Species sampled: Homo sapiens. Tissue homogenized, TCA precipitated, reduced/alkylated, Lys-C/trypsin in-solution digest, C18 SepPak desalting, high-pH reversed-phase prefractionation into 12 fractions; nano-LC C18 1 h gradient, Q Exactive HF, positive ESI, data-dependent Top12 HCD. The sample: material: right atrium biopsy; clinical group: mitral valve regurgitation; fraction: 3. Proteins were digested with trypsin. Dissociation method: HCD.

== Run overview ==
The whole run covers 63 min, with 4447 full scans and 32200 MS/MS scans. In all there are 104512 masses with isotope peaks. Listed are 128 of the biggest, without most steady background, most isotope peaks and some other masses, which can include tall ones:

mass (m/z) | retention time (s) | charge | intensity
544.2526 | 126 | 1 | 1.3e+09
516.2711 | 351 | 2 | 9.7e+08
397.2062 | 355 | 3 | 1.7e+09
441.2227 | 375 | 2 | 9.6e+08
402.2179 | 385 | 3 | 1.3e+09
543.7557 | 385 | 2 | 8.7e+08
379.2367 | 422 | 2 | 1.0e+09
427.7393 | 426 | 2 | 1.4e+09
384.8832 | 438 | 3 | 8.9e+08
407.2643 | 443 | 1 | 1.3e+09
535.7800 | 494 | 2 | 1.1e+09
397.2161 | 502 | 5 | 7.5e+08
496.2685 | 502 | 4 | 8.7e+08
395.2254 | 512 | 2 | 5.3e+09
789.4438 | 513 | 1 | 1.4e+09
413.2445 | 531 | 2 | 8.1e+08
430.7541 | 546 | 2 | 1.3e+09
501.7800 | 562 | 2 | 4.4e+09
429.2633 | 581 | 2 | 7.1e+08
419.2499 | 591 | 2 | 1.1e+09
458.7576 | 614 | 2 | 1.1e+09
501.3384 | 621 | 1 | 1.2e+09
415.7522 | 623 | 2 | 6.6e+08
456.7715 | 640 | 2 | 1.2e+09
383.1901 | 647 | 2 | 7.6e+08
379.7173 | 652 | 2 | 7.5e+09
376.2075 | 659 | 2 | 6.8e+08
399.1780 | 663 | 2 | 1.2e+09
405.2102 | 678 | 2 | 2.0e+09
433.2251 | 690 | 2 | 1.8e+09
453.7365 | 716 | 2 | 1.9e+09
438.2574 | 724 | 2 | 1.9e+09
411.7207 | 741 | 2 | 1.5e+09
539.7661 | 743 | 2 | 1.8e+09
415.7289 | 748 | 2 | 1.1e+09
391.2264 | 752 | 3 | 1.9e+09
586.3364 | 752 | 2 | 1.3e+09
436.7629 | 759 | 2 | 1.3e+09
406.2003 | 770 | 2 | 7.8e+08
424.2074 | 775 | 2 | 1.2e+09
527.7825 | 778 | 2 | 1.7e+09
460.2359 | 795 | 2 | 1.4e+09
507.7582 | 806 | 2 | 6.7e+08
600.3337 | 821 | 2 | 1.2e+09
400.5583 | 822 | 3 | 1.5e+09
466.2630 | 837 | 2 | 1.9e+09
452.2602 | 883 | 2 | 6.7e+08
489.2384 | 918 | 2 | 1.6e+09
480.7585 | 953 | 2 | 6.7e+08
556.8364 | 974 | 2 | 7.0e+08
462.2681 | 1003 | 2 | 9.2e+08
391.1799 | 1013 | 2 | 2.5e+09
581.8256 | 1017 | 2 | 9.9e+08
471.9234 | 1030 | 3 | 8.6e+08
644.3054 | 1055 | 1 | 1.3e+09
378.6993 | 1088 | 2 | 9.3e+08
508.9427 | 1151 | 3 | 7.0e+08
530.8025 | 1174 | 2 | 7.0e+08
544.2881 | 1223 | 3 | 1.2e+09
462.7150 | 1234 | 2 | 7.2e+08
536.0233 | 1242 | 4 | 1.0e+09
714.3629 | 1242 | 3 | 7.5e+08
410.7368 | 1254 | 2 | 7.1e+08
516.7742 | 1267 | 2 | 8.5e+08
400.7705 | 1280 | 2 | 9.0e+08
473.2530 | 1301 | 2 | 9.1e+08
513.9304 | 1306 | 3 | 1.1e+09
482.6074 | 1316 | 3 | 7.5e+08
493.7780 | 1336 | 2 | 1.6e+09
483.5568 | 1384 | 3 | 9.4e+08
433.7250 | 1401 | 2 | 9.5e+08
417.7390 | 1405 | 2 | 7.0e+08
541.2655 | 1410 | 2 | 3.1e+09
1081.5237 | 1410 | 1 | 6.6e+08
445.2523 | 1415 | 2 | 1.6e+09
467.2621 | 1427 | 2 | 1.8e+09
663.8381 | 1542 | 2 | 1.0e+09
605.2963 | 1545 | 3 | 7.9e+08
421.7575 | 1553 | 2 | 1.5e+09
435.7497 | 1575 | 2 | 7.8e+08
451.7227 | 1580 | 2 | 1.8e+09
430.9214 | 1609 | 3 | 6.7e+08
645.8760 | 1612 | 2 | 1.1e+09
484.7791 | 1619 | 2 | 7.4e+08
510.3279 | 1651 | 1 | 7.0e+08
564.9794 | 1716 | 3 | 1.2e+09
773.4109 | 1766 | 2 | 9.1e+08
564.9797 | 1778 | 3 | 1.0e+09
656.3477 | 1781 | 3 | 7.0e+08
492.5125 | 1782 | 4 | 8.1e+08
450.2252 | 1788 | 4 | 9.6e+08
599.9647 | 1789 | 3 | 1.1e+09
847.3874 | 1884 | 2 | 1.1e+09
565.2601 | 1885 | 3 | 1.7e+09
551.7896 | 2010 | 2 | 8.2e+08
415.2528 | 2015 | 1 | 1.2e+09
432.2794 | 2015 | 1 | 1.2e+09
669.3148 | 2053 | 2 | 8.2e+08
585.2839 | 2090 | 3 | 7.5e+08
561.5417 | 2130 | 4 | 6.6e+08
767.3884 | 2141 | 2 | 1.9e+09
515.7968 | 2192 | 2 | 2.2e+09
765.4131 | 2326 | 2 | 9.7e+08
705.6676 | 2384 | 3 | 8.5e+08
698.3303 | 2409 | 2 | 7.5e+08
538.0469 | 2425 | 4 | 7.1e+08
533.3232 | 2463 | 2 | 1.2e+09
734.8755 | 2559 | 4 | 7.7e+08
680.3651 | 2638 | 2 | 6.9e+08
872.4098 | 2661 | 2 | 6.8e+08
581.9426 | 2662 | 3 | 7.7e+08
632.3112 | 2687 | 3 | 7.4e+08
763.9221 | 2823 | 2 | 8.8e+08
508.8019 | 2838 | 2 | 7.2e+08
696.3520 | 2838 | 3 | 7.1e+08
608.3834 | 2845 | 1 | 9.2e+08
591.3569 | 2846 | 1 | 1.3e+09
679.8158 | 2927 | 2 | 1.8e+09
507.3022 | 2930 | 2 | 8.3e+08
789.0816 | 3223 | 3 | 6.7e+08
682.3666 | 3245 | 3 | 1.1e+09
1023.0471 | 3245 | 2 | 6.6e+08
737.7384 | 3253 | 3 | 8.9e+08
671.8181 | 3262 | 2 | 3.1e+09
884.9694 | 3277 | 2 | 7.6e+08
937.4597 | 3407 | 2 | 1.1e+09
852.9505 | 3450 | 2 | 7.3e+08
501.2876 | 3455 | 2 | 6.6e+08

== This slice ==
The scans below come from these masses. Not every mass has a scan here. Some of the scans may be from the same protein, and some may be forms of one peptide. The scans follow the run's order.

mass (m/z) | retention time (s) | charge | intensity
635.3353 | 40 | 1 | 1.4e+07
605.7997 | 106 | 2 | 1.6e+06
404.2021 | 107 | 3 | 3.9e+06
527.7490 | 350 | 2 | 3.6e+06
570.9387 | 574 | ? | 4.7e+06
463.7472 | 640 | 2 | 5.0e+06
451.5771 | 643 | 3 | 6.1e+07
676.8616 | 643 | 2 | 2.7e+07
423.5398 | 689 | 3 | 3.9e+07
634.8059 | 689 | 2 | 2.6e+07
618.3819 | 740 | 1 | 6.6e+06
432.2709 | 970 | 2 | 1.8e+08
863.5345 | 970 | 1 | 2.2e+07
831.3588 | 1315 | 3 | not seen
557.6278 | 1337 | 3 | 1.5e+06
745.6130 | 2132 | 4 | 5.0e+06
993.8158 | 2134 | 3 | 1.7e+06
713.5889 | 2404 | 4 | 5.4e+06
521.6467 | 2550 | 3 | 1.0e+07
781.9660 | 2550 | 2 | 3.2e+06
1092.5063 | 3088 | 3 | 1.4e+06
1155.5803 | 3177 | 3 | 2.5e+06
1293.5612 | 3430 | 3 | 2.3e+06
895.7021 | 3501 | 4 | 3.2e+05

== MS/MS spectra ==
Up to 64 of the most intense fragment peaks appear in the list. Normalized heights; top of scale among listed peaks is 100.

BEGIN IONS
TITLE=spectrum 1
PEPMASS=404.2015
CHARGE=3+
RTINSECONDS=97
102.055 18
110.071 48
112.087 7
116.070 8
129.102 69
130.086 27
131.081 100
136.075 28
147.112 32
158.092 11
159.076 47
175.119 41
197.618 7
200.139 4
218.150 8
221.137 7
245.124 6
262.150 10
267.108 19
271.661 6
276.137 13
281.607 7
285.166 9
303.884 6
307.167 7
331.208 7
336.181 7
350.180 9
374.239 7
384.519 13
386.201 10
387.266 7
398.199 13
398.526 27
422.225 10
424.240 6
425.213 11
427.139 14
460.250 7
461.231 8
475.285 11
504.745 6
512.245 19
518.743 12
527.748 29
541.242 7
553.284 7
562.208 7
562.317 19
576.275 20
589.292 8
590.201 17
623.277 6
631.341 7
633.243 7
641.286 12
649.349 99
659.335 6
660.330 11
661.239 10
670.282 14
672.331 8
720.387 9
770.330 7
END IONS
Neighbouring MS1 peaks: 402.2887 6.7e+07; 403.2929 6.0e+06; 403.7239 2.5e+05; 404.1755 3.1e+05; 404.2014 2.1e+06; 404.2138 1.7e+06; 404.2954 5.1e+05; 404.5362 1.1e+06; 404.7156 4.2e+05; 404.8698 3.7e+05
Proposed peptide: RQREESYSR
Confidence in the match: high, 99%
Other possibilities: none close
Source protein: Splicing factor, proline- and glutamine-rich (SFPQ, P23246)
Peak labels: y1 (175.119) | y2 (262.150) | y3 (425.213) | y4 (512.245) | y5 (641.286) | y6 (770.330) | y8²⁺ (527.748) | b2 (285.166) | b3²⁺ (221.137) | b5²⁺ (350.180) | b8²⁺ (518.743) | y1-NH3 (158.092) | y2-NH3 (245.124) | y5-H2O (623.277) | b3-NH3 (424.240) | b4-NH3 (553.284) | precursor-H2O³⁺ (398.199) | precursor-NH3³⁺ (398.526) | imm. E (102.055) | imm. R-NH3 (112.087) | imm. Y (136.075)
Probably mixed in: RQHEAEEGVR, 3+, precursor 404.20. Ions: y3 (331.208) | b3 (422.225) | y4 (460.250) | y5 (589.292) | y6 (660.330)

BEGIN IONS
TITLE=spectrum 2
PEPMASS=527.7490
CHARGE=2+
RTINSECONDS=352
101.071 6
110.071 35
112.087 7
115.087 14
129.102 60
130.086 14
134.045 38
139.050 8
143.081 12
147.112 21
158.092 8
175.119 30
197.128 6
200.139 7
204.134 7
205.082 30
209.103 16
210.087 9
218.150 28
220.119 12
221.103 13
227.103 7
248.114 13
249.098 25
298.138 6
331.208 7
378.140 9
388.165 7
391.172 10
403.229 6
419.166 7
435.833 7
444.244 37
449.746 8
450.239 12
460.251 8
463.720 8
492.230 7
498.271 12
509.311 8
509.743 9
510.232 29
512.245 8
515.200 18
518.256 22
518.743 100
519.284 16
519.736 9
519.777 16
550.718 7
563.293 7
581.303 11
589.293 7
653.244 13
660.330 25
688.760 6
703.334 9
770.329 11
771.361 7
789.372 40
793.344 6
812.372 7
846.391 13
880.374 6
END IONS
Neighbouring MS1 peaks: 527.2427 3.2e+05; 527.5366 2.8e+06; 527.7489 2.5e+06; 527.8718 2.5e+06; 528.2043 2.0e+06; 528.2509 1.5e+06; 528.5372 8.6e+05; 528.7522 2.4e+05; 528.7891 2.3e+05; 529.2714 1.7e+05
Proposed peptide: QHEAEEGVR
Confidence in the match: fairly high, 90%
Other possibilities: QREESYSR - very low, 5%
The fragments do not clearly separate these candidates.
Peak labels, assuming the first: y1 (175.119) | y3 (331.208) | y4 (460.251) | y5 (589.293) | y6 (660.330) | y7 (789.372) | y8²⁺ (463.720) | b8 (880.374) | y1-NH3 (158.092) | y7-H2O (771.361) | b2-H2O (248.114) | b2-NH3 (249.098) | b3-NH3 (378.140) | a1 (101.071) | precursor-H2O²⁺ (518.743) | imm. H (110.071) | imm. R-NH3 (112.087)

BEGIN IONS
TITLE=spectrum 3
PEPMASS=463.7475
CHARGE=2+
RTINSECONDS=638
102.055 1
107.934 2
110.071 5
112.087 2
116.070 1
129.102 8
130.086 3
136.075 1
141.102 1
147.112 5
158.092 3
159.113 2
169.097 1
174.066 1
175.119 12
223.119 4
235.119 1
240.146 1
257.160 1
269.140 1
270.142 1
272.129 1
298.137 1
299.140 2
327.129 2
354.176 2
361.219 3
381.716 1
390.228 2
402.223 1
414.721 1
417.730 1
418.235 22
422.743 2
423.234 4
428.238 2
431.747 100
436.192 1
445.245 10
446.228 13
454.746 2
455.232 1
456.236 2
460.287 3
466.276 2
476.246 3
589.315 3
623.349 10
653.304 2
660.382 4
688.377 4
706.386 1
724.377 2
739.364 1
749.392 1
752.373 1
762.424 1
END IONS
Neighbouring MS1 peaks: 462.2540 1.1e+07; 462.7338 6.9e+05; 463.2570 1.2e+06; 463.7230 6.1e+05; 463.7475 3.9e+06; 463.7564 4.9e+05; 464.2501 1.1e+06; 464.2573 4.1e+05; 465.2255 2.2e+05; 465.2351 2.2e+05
Proposed peptide: M[Oxidation]RYVSVR
Confidence in the match: high, 99%
Other possibilities: none close
Source protein: Activated RNA polymerase II transcriptional coactivator p15 (SUB1, P53999)
Peak labels: y1 (175.119) | y3 (361.219) | y4 (460.287) | y5 (623.349) | y6²⁺ (390.228) | b5 (653.304) | b6 (752.373) | y1-NH3 (158.092) | y2-NH3 (257.160) | y6-NH3 (762.424) | y6-NH3²⁺ (381.716) | b2-CH4SO (240.146) | b6-CH4SO (688.377) | a6 (724.377) | precursor-CH4SO²⁺ (431.747) | precursor-NH3²⁺ (455.232) | imm. R-NH3 (112.087) | imm. Y (136.075)

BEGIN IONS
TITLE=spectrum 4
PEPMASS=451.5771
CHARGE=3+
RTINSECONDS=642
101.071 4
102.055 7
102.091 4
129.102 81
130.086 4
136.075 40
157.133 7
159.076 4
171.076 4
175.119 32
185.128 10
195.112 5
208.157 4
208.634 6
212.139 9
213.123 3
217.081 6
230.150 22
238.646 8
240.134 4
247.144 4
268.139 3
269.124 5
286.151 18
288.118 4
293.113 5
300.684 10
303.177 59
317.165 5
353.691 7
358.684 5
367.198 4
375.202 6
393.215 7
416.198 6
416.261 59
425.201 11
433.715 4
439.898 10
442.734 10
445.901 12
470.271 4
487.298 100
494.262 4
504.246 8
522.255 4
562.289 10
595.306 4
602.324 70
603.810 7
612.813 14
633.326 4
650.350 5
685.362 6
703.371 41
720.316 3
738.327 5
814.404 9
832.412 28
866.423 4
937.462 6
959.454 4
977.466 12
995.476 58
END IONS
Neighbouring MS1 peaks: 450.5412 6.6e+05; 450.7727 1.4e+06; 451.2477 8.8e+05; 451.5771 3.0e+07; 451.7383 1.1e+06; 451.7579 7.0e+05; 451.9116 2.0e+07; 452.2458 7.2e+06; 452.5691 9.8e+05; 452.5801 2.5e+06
Proposed peptide: KEVSKYSDIQR
Confidence in the match: fairly high, 90%
Other possibilities: none close
Source protein: Platelet-derived growth factor receptor alpha (PDGFRA, P16234)
Peak labels: y1 (175.119) | y2 (303.177) | y3 (416.261) | y3²⁺ (208.634) | y10²⁺ (612.813) | b8 (937.462) | y2-NH3 (286.151) | y10-H2O²⁺ (603.810) | b2-H2O (240.134) | a2 (230.150) | precursor-NH3³⁺ (445.901) | imm. Q (101.071) | imm. E (102.055) | imm. Y (136.075)

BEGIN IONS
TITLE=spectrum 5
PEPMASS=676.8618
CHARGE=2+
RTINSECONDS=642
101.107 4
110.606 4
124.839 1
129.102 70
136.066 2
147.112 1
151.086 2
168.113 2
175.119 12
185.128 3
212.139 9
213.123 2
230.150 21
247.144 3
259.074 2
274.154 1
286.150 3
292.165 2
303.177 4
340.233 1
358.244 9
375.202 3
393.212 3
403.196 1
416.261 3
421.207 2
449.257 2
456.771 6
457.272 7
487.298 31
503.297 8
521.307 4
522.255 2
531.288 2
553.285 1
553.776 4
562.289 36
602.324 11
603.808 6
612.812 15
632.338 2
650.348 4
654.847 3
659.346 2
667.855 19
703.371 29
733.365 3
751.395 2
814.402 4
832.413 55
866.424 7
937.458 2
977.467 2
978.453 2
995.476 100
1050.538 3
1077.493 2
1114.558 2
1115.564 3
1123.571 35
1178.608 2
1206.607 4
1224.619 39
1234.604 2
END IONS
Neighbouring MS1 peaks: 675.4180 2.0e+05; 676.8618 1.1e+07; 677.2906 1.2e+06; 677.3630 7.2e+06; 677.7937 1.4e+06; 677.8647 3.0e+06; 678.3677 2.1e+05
The same neutral mass as scan 4, at another charge and at about the same time. Shared peaks include that scan's b8, y1, y2, y3 and y10²⁺.
Proposed peptide: KEVSKYSDIQR
Confidence in the match: high, 98%
Other possibilities: none close
Source protein: Platelet-derived growth factor receptor alpha (PDGFRA, P16234)
Peak labels: y1 (175.119) | y2 (303.177) | y3 (416.261) | y4 (531.288) | y10 (1224.619) | y10²⁺ (612.812) | b8 (937.458) | b9 (1050.538) | b10 (1178.608) | y2-NH3 (286.150) | y10-H2O (1206.607) | y10-H2O²⁺ (603.808) | a1 (101.107) | a2 (230.150) | precursor-H2O²⁺ (667.855)

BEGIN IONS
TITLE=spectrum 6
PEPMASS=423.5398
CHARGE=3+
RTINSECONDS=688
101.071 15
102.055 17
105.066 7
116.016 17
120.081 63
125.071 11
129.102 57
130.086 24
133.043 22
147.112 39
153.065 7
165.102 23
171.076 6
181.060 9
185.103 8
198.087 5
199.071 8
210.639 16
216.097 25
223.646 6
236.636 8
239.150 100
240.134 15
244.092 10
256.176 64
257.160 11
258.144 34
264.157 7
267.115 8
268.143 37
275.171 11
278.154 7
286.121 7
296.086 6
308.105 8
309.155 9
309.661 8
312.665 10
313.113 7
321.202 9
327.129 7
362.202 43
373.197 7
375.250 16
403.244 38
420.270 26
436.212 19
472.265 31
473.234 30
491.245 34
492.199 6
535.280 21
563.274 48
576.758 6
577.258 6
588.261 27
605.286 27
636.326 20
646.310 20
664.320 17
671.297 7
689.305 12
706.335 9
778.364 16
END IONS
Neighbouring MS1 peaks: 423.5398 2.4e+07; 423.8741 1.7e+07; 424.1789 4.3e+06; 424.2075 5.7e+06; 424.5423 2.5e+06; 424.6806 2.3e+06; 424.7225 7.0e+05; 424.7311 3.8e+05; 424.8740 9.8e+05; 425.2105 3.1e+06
Proposed peptide: VRFC[Carbamidomethyl]TNESQK
Confidence in the match: high, 99%
Other possibilities: none close
Source protein: Phospholysine phosphohistidine inorganic pyrophosphate phosphatase (LHPP, Q9H008)
Peak labels: y1 (147.112) | y2 (275.171) | y3 (362.202) | y4 (491.245) | y5 (605.286) | y6 (706.335) | b2 (256.176) | b3 (403.244) | b4 (563.274) | b5 (664.320) | b6 (778.364) | y1-H2O (129.102) | y1-NH3 (130.086) | y2-H2O (257.160) | y2-NH3 (258.144) | y4-H2O (473.234) | y5-NH3 (588.261) | y6-NH3 (689.305) | y9-NH3²⁺ (576.758) | b2-NH3 (239.150) | b2-NH3²⁺ (120.081) | b5-H2O (646.310) | a3 (375.250) | a4 (535.280) | a5 (636.326) | int TN-H2O (198.087) | int TN (216.097) | int NE (244.092) | int FC[Carbamidomethyl] (308.105) | imm. Q (101.071) | imm. E (102.055) | imm. C(cam) (133.043) | y9-NH3²⁺ 13C (577.258)

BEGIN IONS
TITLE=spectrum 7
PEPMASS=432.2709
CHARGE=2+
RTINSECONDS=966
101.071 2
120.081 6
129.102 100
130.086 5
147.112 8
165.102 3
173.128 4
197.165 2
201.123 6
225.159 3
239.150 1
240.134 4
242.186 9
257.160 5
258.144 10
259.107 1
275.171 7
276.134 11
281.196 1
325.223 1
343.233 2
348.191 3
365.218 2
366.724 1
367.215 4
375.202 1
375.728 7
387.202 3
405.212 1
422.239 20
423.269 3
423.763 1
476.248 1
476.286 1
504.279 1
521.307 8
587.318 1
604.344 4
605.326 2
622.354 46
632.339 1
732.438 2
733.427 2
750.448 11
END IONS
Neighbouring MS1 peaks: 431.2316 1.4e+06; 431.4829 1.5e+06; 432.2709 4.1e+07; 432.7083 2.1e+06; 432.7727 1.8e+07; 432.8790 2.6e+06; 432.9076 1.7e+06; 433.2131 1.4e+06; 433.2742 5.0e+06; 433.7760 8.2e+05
Proposed peptide: LKTVFQK
Confidence in the match: high, 99%
Other possibilities: none close
Source protein: Acetyl-CoA acetyltransferase, mitochondrial (ACAT1, P24752)
Peak labels: y1 (147.112) | y2 (275.171) | y3 (422.239) | y4 (521.307) | y5 (622.354) | y6 (750.448) | y6²⁺ (375.728) | b2 (242.186) | b3 (343.233) | y1-H2O (129.102) | y1-NH3 (130.086) | y2-H2O (257.160) | y2-NH3 (258.144) | y3-NH3 (405.212) | y4-NH3 (504.279) | y5-H2O (604.344) | y5-NH3 (605.326) | y6-H2O (732.438) | y6-NH3 (733.427) | y6-H2O²⁺ (366.724) | y6-NH3²⁺ (367.215) | b2-NH3 (225.159) | b3-H2O (325.223) | precursor-H2O²⁺ (423.269) | int TV-CO (173.128) | int TV (201.123) | int FQ (276.134) | int TVF (348.191) | int VFQ (375.202) | int TVFQ (476.248) | int KTVF (476.286) | imm. Q (101.071) | imm. F (120.081)

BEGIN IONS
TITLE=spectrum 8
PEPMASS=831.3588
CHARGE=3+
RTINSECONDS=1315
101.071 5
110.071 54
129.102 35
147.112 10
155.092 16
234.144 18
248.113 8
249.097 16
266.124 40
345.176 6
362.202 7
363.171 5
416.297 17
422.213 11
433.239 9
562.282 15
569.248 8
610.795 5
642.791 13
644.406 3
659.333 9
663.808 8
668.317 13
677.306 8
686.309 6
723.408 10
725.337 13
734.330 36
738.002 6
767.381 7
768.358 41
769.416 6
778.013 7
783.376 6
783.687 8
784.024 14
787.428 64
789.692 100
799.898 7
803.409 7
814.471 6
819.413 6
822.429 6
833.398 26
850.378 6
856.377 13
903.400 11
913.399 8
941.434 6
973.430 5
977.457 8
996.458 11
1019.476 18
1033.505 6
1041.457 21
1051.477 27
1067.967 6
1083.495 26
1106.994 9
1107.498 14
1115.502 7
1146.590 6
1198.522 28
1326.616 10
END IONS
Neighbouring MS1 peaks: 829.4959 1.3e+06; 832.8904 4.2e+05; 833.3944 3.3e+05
Proposed peptide: unassigned

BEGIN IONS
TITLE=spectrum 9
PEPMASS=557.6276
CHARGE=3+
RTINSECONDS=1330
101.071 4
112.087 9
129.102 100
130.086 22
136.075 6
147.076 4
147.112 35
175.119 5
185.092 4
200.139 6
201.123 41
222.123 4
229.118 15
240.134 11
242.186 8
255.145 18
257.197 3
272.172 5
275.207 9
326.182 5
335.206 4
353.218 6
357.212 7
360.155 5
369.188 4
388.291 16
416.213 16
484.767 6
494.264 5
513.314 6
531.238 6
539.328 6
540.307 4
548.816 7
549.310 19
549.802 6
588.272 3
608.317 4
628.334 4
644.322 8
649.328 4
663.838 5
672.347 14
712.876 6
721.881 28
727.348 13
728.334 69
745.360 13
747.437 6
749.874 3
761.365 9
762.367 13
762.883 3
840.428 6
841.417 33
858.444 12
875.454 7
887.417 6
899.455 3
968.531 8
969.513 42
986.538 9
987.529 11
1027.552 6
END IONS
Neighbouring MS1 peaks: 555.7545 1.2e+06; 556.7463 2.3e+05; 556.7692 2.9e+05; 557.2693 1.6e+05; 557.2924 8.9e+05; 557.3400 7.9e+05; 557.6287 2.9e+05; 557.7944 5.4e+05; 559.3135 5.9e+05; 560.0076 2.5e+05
Proposed peptide: DLVQRETGKLDGPDK
Confidence in the match: high, 99%
Other possibilities: none close
Source protein: NAD-dependent protein deacetylase sirtuin-3, mitochondrial (SIRT3, Q9NTG7)
Peak labels: y1 (147.112) | y4 (416.213) | y5 (531.238) | y6 (644.322) | y11²⁺ (608.317) | y12²⁺ (672.347) | y13²⁺ (721.881) | b2 (229.118) | b8 (899.455) | b9 (1027.552) | b11²⁺ (628.334) | b14²⁺ (762.883) | y1-H2O (129.102) | y1-NH3 (130.086) | y12-NH3²⁺ (663.838) | y13-H2O²⁺ (712.876) | a2 (201.123) | int KLD (357.212) | imm. Q (101.071) | imm. R-NH3 (112.087)

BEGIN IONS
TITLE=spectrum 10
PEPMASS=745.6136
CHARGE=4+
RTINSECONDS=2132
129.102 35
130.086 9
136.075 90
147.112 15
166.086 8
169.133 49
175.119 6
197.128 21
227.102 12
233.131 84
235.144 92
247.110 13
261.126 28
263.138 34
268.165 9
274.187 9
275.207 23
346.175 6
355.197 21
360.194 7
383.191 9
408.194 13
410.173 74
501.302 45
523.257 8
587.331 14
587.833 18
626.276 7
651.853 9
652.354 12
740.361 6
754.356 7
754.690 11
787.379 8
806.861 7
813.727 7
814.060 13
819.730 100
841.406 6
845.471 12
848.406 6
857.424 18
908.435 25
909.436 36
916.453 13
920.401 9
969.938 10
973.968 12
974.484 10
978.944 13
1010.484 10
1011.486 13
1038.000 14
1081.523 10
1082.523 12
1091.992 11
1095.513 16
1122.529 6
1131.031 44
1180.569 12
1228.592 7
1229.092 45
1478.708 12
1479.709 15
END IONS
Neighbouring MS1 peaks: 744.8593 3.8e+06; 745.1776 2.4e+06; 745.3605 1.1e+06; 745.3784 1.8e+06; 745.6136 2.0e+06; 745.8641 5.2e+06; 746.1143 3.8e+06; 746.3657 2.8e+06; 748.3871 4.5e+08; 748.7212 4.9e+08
Proposed peptide: YVM[Oxidation]LPVADQDQC[Carbamidomethyl]IRHYEGSTVPEKK
Confidence in the match: high, 99%
Other possibilities: none close
Source protein: Haptoglobin (HP, P00738)
Peak labels: y1 (147.112) | y2 (275.207) | y4 (501.302) | y8 (845.471) | y15²⁺ (916.453) | y16²⁺ (973.968) | y17²⁺ (1038.000) | y18²⁺ (1095.513) | y19²⁺ (1131.031) | y19³⁺ (754.356) | y20²⁺ (1180.569) | y20³⁺ (787.379) | y21²⁺ (1229.092) | y21³⁺ (819.730) | y22³⁺ (857.424) | b2 (263.138) | b3 (410.173) | b4 (523.257) | y1-H2O (129.102) | y1-NH3 (130.086) | b3-CH4SO (346.175) | a2 (235.144) | int PV-CO (169.133) | int PV (197.128) | int PE (227.102) | int M[Oxidation]L-CO (233.131) | int VM[Oxidation] (247.110) | int M[Oxidation]L (261.126) | int PVA (268.165) | int PEK (355.197) | int VM[Oxidation]L (360.194) | int PVAD (383.191) | int PVADQD (626.276) | imm. Y (136.075) | y19³⁺ 13C (754.690)

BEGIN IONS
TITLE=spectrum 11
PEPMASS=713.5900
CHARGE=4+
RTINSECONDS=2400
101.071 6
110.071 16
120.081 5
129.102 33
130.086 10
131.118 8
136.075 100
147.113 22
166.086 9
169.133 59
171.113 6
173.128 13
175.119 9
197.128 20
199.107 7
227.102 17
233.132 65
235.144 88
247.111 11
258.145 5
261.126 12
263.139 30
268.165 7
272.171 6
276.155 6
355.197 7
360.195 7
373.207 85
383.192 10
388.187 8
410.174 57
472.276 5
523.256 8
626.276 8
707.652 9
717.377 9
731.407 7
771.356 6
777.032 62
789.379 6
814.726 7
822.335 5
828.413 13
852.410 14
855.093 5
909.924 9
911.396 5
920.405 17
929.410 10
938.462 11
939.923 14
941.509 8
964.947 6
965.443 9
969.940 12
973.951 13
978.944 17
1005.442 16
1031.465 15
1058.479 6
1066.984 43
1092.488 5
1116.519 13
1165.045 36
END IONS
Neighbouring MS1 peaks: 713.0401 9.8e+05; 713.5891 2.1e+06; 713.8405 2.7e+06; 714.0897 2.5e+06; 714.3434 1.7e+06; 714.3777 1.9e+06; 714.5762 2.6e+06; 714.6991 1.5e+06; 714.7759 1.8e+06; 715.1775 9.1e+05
Compared with scan 10, this peptide measures about 128.09 Da lighter. The peaks in common include scan 10's b2, b3, b4 and y1. Moved by the same mass, divided by the ion's charge: scan 10's y4 to 373.207 (y3 here), y8 to 717.377 (y7 here), y15²⁺ to 852.410 (y14²⁺ here), y16²⁺ to 909.924 (y15²⁺ here), y17²⁺ to 973.951 (y16²⁺ here).
Proposed peptide: YVM[Oxidation]LPVADQDQC[Carbamidomethyl]IRHYEGSTVPEK
Confidence in the match: high, 99%
Other possibilities: none close
Source protein: Haptoglobin (HP, P00738)
Peak labels: y1 (147.113) | y2 (276.155) | y3 (373.207) | y4 (472.276) | y7 (717.377) | y14²⁺ (852.410) | y15²⁺ (909.924) | y16²⁺ (973.951) | y17²⁺ (1031.465) | y18²⁺ (1066.984) | y19²⁺ (1116.519) | y20²⁺ (1165.045) | y20³⁺ (777.032) | y21³⁺ (814.726) | b2 (263.139) | b3 (410.174) | b4 (523.256) | y1-H2O (129.102) | y1-NH3 (130.086) | y2-H2O (258.145) | y3-H2O (355.197) | y8-H2O (828.413) | y16-H2O²⁺ (964.947) | y16-NH3²⁺ (965.443) | y18-NH3²⁺ (1058.479) | a2 (235.144) | int PV-CO (169.133) | int VA (171.113) | int PV (197.128) | int PE-CO (199.107) | int PE (227.102) | int M[Oxidation]L-CO (233.132) | int VM[Oxidation] (247.111) | int M[Oxidation]L (261.126) | int PVA (268.165) | int VM[Oxidation]L (360.195) | int PVAD (383.192) | int PVADQD (626.276) | imm. Q (101.071) | imm. H (110.071) | imm. Y (136.075)

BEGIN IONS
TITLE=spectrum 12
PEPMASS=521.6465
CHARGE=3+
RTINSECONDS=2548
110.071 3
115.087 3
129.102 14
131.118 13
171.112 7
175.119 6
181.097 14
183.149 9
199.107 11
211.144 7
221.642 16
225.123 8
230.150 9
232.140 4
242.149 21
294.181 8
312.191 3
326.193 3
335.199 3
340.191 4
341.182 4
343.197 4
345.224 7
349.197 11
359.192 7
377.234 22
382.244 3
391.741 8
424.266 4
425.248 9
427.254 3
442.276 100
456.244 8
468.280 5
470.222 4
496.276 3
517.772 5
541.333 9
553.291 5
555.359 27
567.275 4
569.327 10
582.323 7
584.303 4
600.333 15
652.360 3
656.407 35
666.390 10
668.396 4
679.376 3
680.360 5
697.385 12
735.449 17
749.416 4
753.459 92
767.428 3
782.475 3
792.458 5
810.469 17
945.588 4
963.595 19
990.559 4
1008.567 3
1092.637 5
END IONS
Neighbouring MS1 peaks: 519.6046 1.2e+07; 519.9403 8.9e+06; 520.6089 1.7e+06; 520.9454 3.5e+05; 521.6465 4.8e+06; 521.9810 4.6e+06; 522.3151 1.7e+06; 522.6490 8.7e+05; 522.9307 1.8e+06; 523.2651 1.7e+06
Proposed peptide: IQTKEPLPTLPLGR
Confidence in the match: high, 99%
Other possibilities: none close
Source protein: Serine protease HTRA2, mitochondrial (HTRA2, O43464)
Peak labels: y1 (175.119) | y2 (232.140) | y3 (345.224) | y4 (442.276) | y4²⁺ (221.642) | y5 (555.359) | y6 (656.407) | y7 (753.459) | y7²⁺ (377.234) | y9 (963.595) | y10 (1092.637) | b2 (242.149) | b3 (343.197) | b5 (600.333) | b6 (697.385) | b6²⁺ (349.197) | b7 (810.469) | b9 (1008.567) | y4-H2O (424.266) | y4-NH3 (425.248) | y7-H2O (735.449) | y9-H2O (945.588) | b2-NH3 (225.123) | b5-H2O (582.323) | b6-H2O (679.376) | b6-NH3 (680.360) | b6-H2O²⁺ (340.191) | b7-H2O (792.458) | b9-H2O (990.559) | b9-NH3²⁺ (496.276) | a7 (782.475) | int LG (171.112) | int PT-H2O (181.097) | int PL-CO (183.149) | int PT (199.107) | int PL (211.144) | int TK (230.150) | int LPT-H2O (294.181) | int LPT (312.191) | int TKE-H2O (341.182) | int TKE (359.192) | int TKEP (456.244) | int KEPL (468.280)

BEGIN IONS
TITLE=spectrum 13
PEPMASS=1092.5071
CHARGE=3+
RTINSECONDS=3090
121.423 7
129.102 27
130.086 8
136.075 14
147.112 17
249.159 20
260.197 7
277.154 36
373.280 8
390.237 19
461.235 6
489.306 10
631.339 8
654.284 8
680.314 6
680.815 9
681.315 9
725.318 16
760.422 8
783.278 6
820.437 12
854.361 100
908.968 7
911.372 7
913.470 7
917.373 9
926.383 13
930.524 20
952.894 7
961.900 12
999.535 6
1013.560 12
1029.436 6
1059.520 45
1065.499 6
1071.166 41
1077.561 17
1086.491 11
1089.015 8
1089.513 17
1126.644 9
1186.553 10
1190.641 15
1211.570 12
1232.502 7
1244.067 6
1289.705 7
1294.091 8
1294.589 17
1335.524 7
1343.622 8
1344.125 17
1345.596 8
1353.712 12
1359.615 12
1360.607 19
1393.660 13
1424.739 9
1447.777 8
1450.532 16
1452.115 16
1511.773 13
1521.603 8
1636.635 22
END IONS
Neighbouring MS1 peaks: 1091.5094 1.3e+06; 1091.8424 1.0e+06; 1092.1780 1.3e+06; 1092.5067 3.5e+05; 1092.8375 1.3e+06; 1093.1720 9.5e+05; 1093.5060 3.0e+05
Proposed peptide: unassigned

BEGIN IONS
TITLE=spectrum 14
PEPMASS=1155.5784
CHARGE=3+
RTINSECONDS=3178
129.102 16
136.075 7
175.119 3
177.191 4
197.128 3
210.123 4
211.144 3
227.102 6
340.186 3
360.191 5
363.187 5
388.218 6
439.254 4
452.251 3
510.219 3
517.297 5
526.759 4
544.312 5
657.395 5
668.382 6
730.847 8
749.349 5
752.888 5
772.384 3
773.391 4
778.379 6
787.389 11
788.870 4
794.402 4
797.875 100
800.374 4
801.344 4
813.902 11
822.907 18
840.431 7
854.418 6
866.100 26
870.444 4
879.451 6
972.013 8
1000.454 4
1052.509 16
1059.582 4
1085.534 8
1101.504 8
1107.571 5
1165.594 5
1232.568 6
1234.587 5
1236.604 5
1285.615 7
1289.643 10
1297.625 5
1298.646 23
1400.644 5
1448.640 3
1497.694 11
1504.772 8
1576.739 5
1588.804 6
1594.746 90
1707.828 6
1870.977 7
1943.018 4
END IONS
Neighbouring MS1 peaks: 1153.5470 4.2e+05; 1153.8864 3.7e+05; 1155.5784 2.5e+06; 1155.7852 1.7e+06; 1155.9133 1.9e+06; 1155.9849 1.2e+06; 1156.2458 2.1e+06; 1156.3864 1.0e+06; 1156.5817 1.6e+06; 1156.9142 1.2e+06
Proposed peptide: ATKSPEEGAETPVYLALLPPDAEGPHGQFVSEK
Confidence in the match: high, 99%
Other possibilities: none close
Source protein: Carbonyl reductase [NADPH] 1 (CBR1, P16152)
Peak labels: y3 (363.187) | y7 (794.402) | y10 (1085.534) | y12 (1285.615) | y13 (1400.644) | y14 (1497.694) | y14²⁺ (749.349) | y15 (1594.746) | y15²⁺ (797.875) | y16 (1707.828) | y16²⁺ (854.418) | b4 (388.218) | b8 (800.374) | b10 (1000.454) | b11 (1101.504) | b13 (1297.625) | b14²⁺ (730.847) | b15²⁺ (787.389) | b16²⁺ (822.907) | b17²⁺ (879.451) | b18 (1870.977) | y1-H2O (129.102) | y6-H2O²⁺ (360.191) | y15-H2O (1576.739) | y15-H2O²⁺ (788.870) | b15-H2O²⁺ (778.379) | b16-H2O²⁺ (813.902) | b17-H2O²⁺ (870.444) | a8 (772.384) | int PV (197.128) | int LP (211.144) | int PE (227.102) | int PPDAE (510.219) | int PVYLA (544.312) | int PVYLAL (657.395) | imm. Y (136.075)

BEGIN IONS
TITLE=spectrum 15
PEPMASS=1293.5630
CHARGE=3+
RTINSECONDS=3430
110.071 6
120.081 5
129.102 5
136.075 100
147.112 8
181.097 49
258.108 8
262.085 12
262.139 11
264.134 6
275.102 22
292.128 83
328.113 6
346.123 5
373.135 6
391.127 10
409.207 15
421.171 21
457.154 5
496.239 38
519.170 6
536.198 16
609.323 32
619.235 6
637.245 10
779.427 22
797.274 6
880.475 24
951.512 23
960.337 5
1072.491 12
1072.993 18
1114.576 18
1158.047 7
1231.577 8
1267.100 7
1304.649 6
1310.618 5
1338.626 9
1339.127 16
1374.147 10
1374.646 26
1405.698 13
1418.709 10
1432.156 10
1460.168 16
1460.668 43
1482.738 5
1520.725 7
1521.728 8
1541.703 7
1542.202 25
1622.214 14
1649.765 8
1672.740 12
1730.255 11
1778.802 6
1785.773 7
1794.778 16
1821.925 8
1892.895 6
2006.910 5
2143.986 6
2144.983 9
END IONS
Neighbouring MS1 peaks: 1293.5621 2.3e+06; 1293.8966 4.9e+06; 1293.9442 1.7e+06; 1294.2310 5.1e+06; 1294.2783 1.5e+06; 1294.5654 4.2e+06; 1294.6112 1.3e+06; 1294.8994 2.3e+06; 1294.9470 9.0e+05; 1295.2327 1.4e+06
Proposed peptide: YQEDTC[Carbamidomethyl]YGDAGSAFAVHDLEEDTW[Trp->Kynurenin]YATGILSFDK
Confidence in the match: fairly high, 90%
Other possibilities: none close
Source protein: Haptoglobin (HP, P00738)
Peak labels: y1 (147.112) | y2 (262.139) | y3 (409.207) | y4 (496.239) | y5 (609.323) | y7 (779.427) | y8 (880.475) | y9 (951.512) | y10 (1114.576) | y11 (1304.649) | y12 (1405.698) | y13 (1520.725) | y14 (1649.765) | y15 (1778.802) | y17 (2006.910) | y18 (2143.986) | y18²⁺ (1072.491) | y24²⁺ (1338.626) | y25²⁺ (1374.147) | y27²⁺ (1460.168) | y28²⁺ (1541.703) | b2 (292.128) | b3 (421.171) | b4 (536.198) | b5 (637.245) | b6 (797.274) | b7 (960.337) | y1-H2O (129.102) | y32-NH3²⁺ (1785.773) | b2-NH3 (275.102) | b4-NH3 (519.170) | b5-H2O (619.235) | a2 (264.134) | int QE (258.108) | int TC[Carbamidomethyl] (262.085) | int EDT-H2O (328.113) | int EDT (346.123) | int QED (373.135) | imm. H (110.071) | imm. F (120.081) | imm. Y (136.075) | y18²⁺ 13C (1072.993) | y24²⁺ 13C (1339.127) | y25²⁺ 13C (1374.646) | y27²⁺ 13C (1460.668) | y13 13C (1521.728) | y28²⁺ 13C (1542.202) | y18 13C (2144.983)

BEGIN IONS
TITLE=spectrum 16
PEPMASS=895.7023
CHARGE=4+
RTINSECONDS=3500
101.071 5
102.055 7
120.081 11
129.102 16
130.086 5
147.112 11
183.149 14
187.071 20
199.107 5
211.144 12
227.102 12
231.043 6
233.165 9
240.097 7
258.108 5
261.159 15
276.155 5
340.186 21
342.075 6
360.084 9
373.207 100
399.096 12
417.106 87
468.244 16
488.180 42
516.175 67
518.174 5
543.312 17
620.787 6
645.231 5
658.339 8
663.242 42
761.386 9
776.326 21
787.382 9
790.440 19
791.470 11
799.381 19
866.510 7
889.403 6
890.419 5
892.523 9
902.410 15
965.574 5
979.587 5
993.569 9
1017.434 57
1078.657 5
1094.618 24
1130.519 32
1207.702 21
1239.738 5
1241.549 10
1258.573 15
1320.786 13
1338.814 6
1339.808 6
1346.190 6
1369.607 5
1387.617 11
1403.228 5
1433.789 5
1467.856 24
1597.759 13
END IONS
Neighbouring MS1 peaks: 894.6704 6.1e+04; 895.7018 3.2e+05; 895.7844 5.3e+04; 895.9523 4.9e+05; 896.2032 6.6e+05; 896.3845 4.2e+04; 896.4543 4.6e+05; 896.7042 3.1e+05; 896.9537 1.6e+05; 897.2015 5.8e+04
Proposed peptide: C[Pyro-carbamidomethyl]SEGVFLLTTTPRPVIVEPLEQLDDEDGLPEK
Confidence in the match: medium, 75%
Other possibilities: none close
Source protein: Splicing factor, proline- and glutamine-rich (SFPQ, P23246), if the peptide is right
Peak labels: y1 (147.112) | y2 (276.155) | y3 (373.207) | y5 (543.312) | y6 (658.339) | y7 (787.382) | y8 (902.410) | y9 (1017.434) | y10 (1130.519) | y11 (1258.573) | y12 (1387.617) | y14 (1597.759) | y14²⁺ (799.381) | y24²⁺ (1346.190) | b2 (231.043) | b3 (360.084) | b4 (417.106) | b5 (516.175) | b6 (663.242) | b7 (776.326) | b8 (889.403) | y1-H2O (129.102) | y1-NH3 (130.086) | y11-NH3 (1241.549) | y11-H2O²⁺ (620.787) | y12-H2O (1369.607) | b3-H2O (342.075) | b4-H2O (399.096) | b6-H2O (645.231) | a5 (488.180) | int PL-CO (183.149) | int EG (187.071) | int TP (199.107) | int PL (211.144) | int EP (227.102) | int FL-CO (233.165) | int EQ-H2O (240.097) | int EQ (258.108) | int FL (261.159) | int EPL (340.186) | int PLEQ (468.244) | imm. Q (101.071) | imm. E (102.055) | imm. F (120.081)

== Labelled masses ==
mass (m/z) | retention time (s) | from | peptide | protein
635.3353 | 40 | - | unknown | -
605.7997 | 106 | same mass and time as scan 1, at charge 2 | RQREESYSR | SFPQ
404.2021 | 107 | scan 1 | RQREESYSR | SFPQ
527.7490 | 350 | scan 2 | QHEAEEGVR | -
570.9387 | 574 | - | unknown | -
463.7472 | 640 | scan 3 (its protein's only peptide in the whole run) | M[Oxidation]RYVSVR | SUB1 (rests on one peptide)
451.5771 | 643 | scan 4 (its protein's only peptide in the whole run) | KEVSKYSDIQR | PDGFRA (rests on one peptide)
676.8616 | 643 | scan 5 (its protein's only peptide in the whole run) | KEVSKYSDIQR | PDGFRA (rests on one peptide)
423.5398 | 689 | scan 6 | VRFC[Carbamidomethyl]TNESQK | LHPP
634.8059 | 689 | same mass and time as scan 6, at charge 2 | VRFC[Carbamidomethyl]TNESQK | LHPP
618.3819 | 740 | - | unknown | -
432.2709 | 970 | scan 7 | LKTVFQK | ACAT1
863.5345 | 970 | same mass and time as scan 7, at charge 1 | LKTVFQK | ACAT1
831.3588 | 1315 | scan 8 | unknown | -
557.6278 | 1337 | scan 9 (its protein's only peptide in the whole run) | DLVQRETGKLDGPDK | SIRT3 (rests on one peptide)
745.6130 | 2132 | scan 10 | YVM[Oxidation]LPVADQDQC[Carbamidomethyl]IRHYEGSTVPEKK | HP
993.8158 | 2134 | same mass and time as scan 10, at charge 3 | YVM[Oxidation]LPVADQDQC[Carbamidomethyl]IRHYEGSTVPEKK | HP
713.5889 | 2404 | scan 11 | YVM[Oxidation]LPVADQDQC[Carbamidomethyl]IRHYEGSTVPEK | HP
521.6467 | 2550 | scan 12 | IQTKEPLPTLPLGR | HTRA2
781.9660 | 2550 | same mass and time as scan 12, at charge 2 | IQTKEPLPTLPLGR | HTRA2
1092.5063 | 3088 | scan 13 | unknown | -
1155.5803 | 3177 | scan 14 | ATKSPEEGAETPVYLALLPPDAEGPHGQFVSEK | CBR1
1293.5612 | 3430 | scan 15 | YQEDTC[Carbamidomethyl]YGDAGSAFAVHDLEEDTW[Trp->Kynurenin]YATGILSFDK | HP
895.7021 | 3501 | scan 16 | C[Pyro-carbamidomethyl]SEGVFLLTTTPRPVIVEPLEQLDDEDGLPEK (uncertain) | SFPQ, if the peptide is right

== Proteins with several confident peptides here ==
- Scans 10, 11 and 15: 3 peptides of Haptoglobin (HP, P00738). These scans cover residues 298-322 and 346-379 of its 406 residues.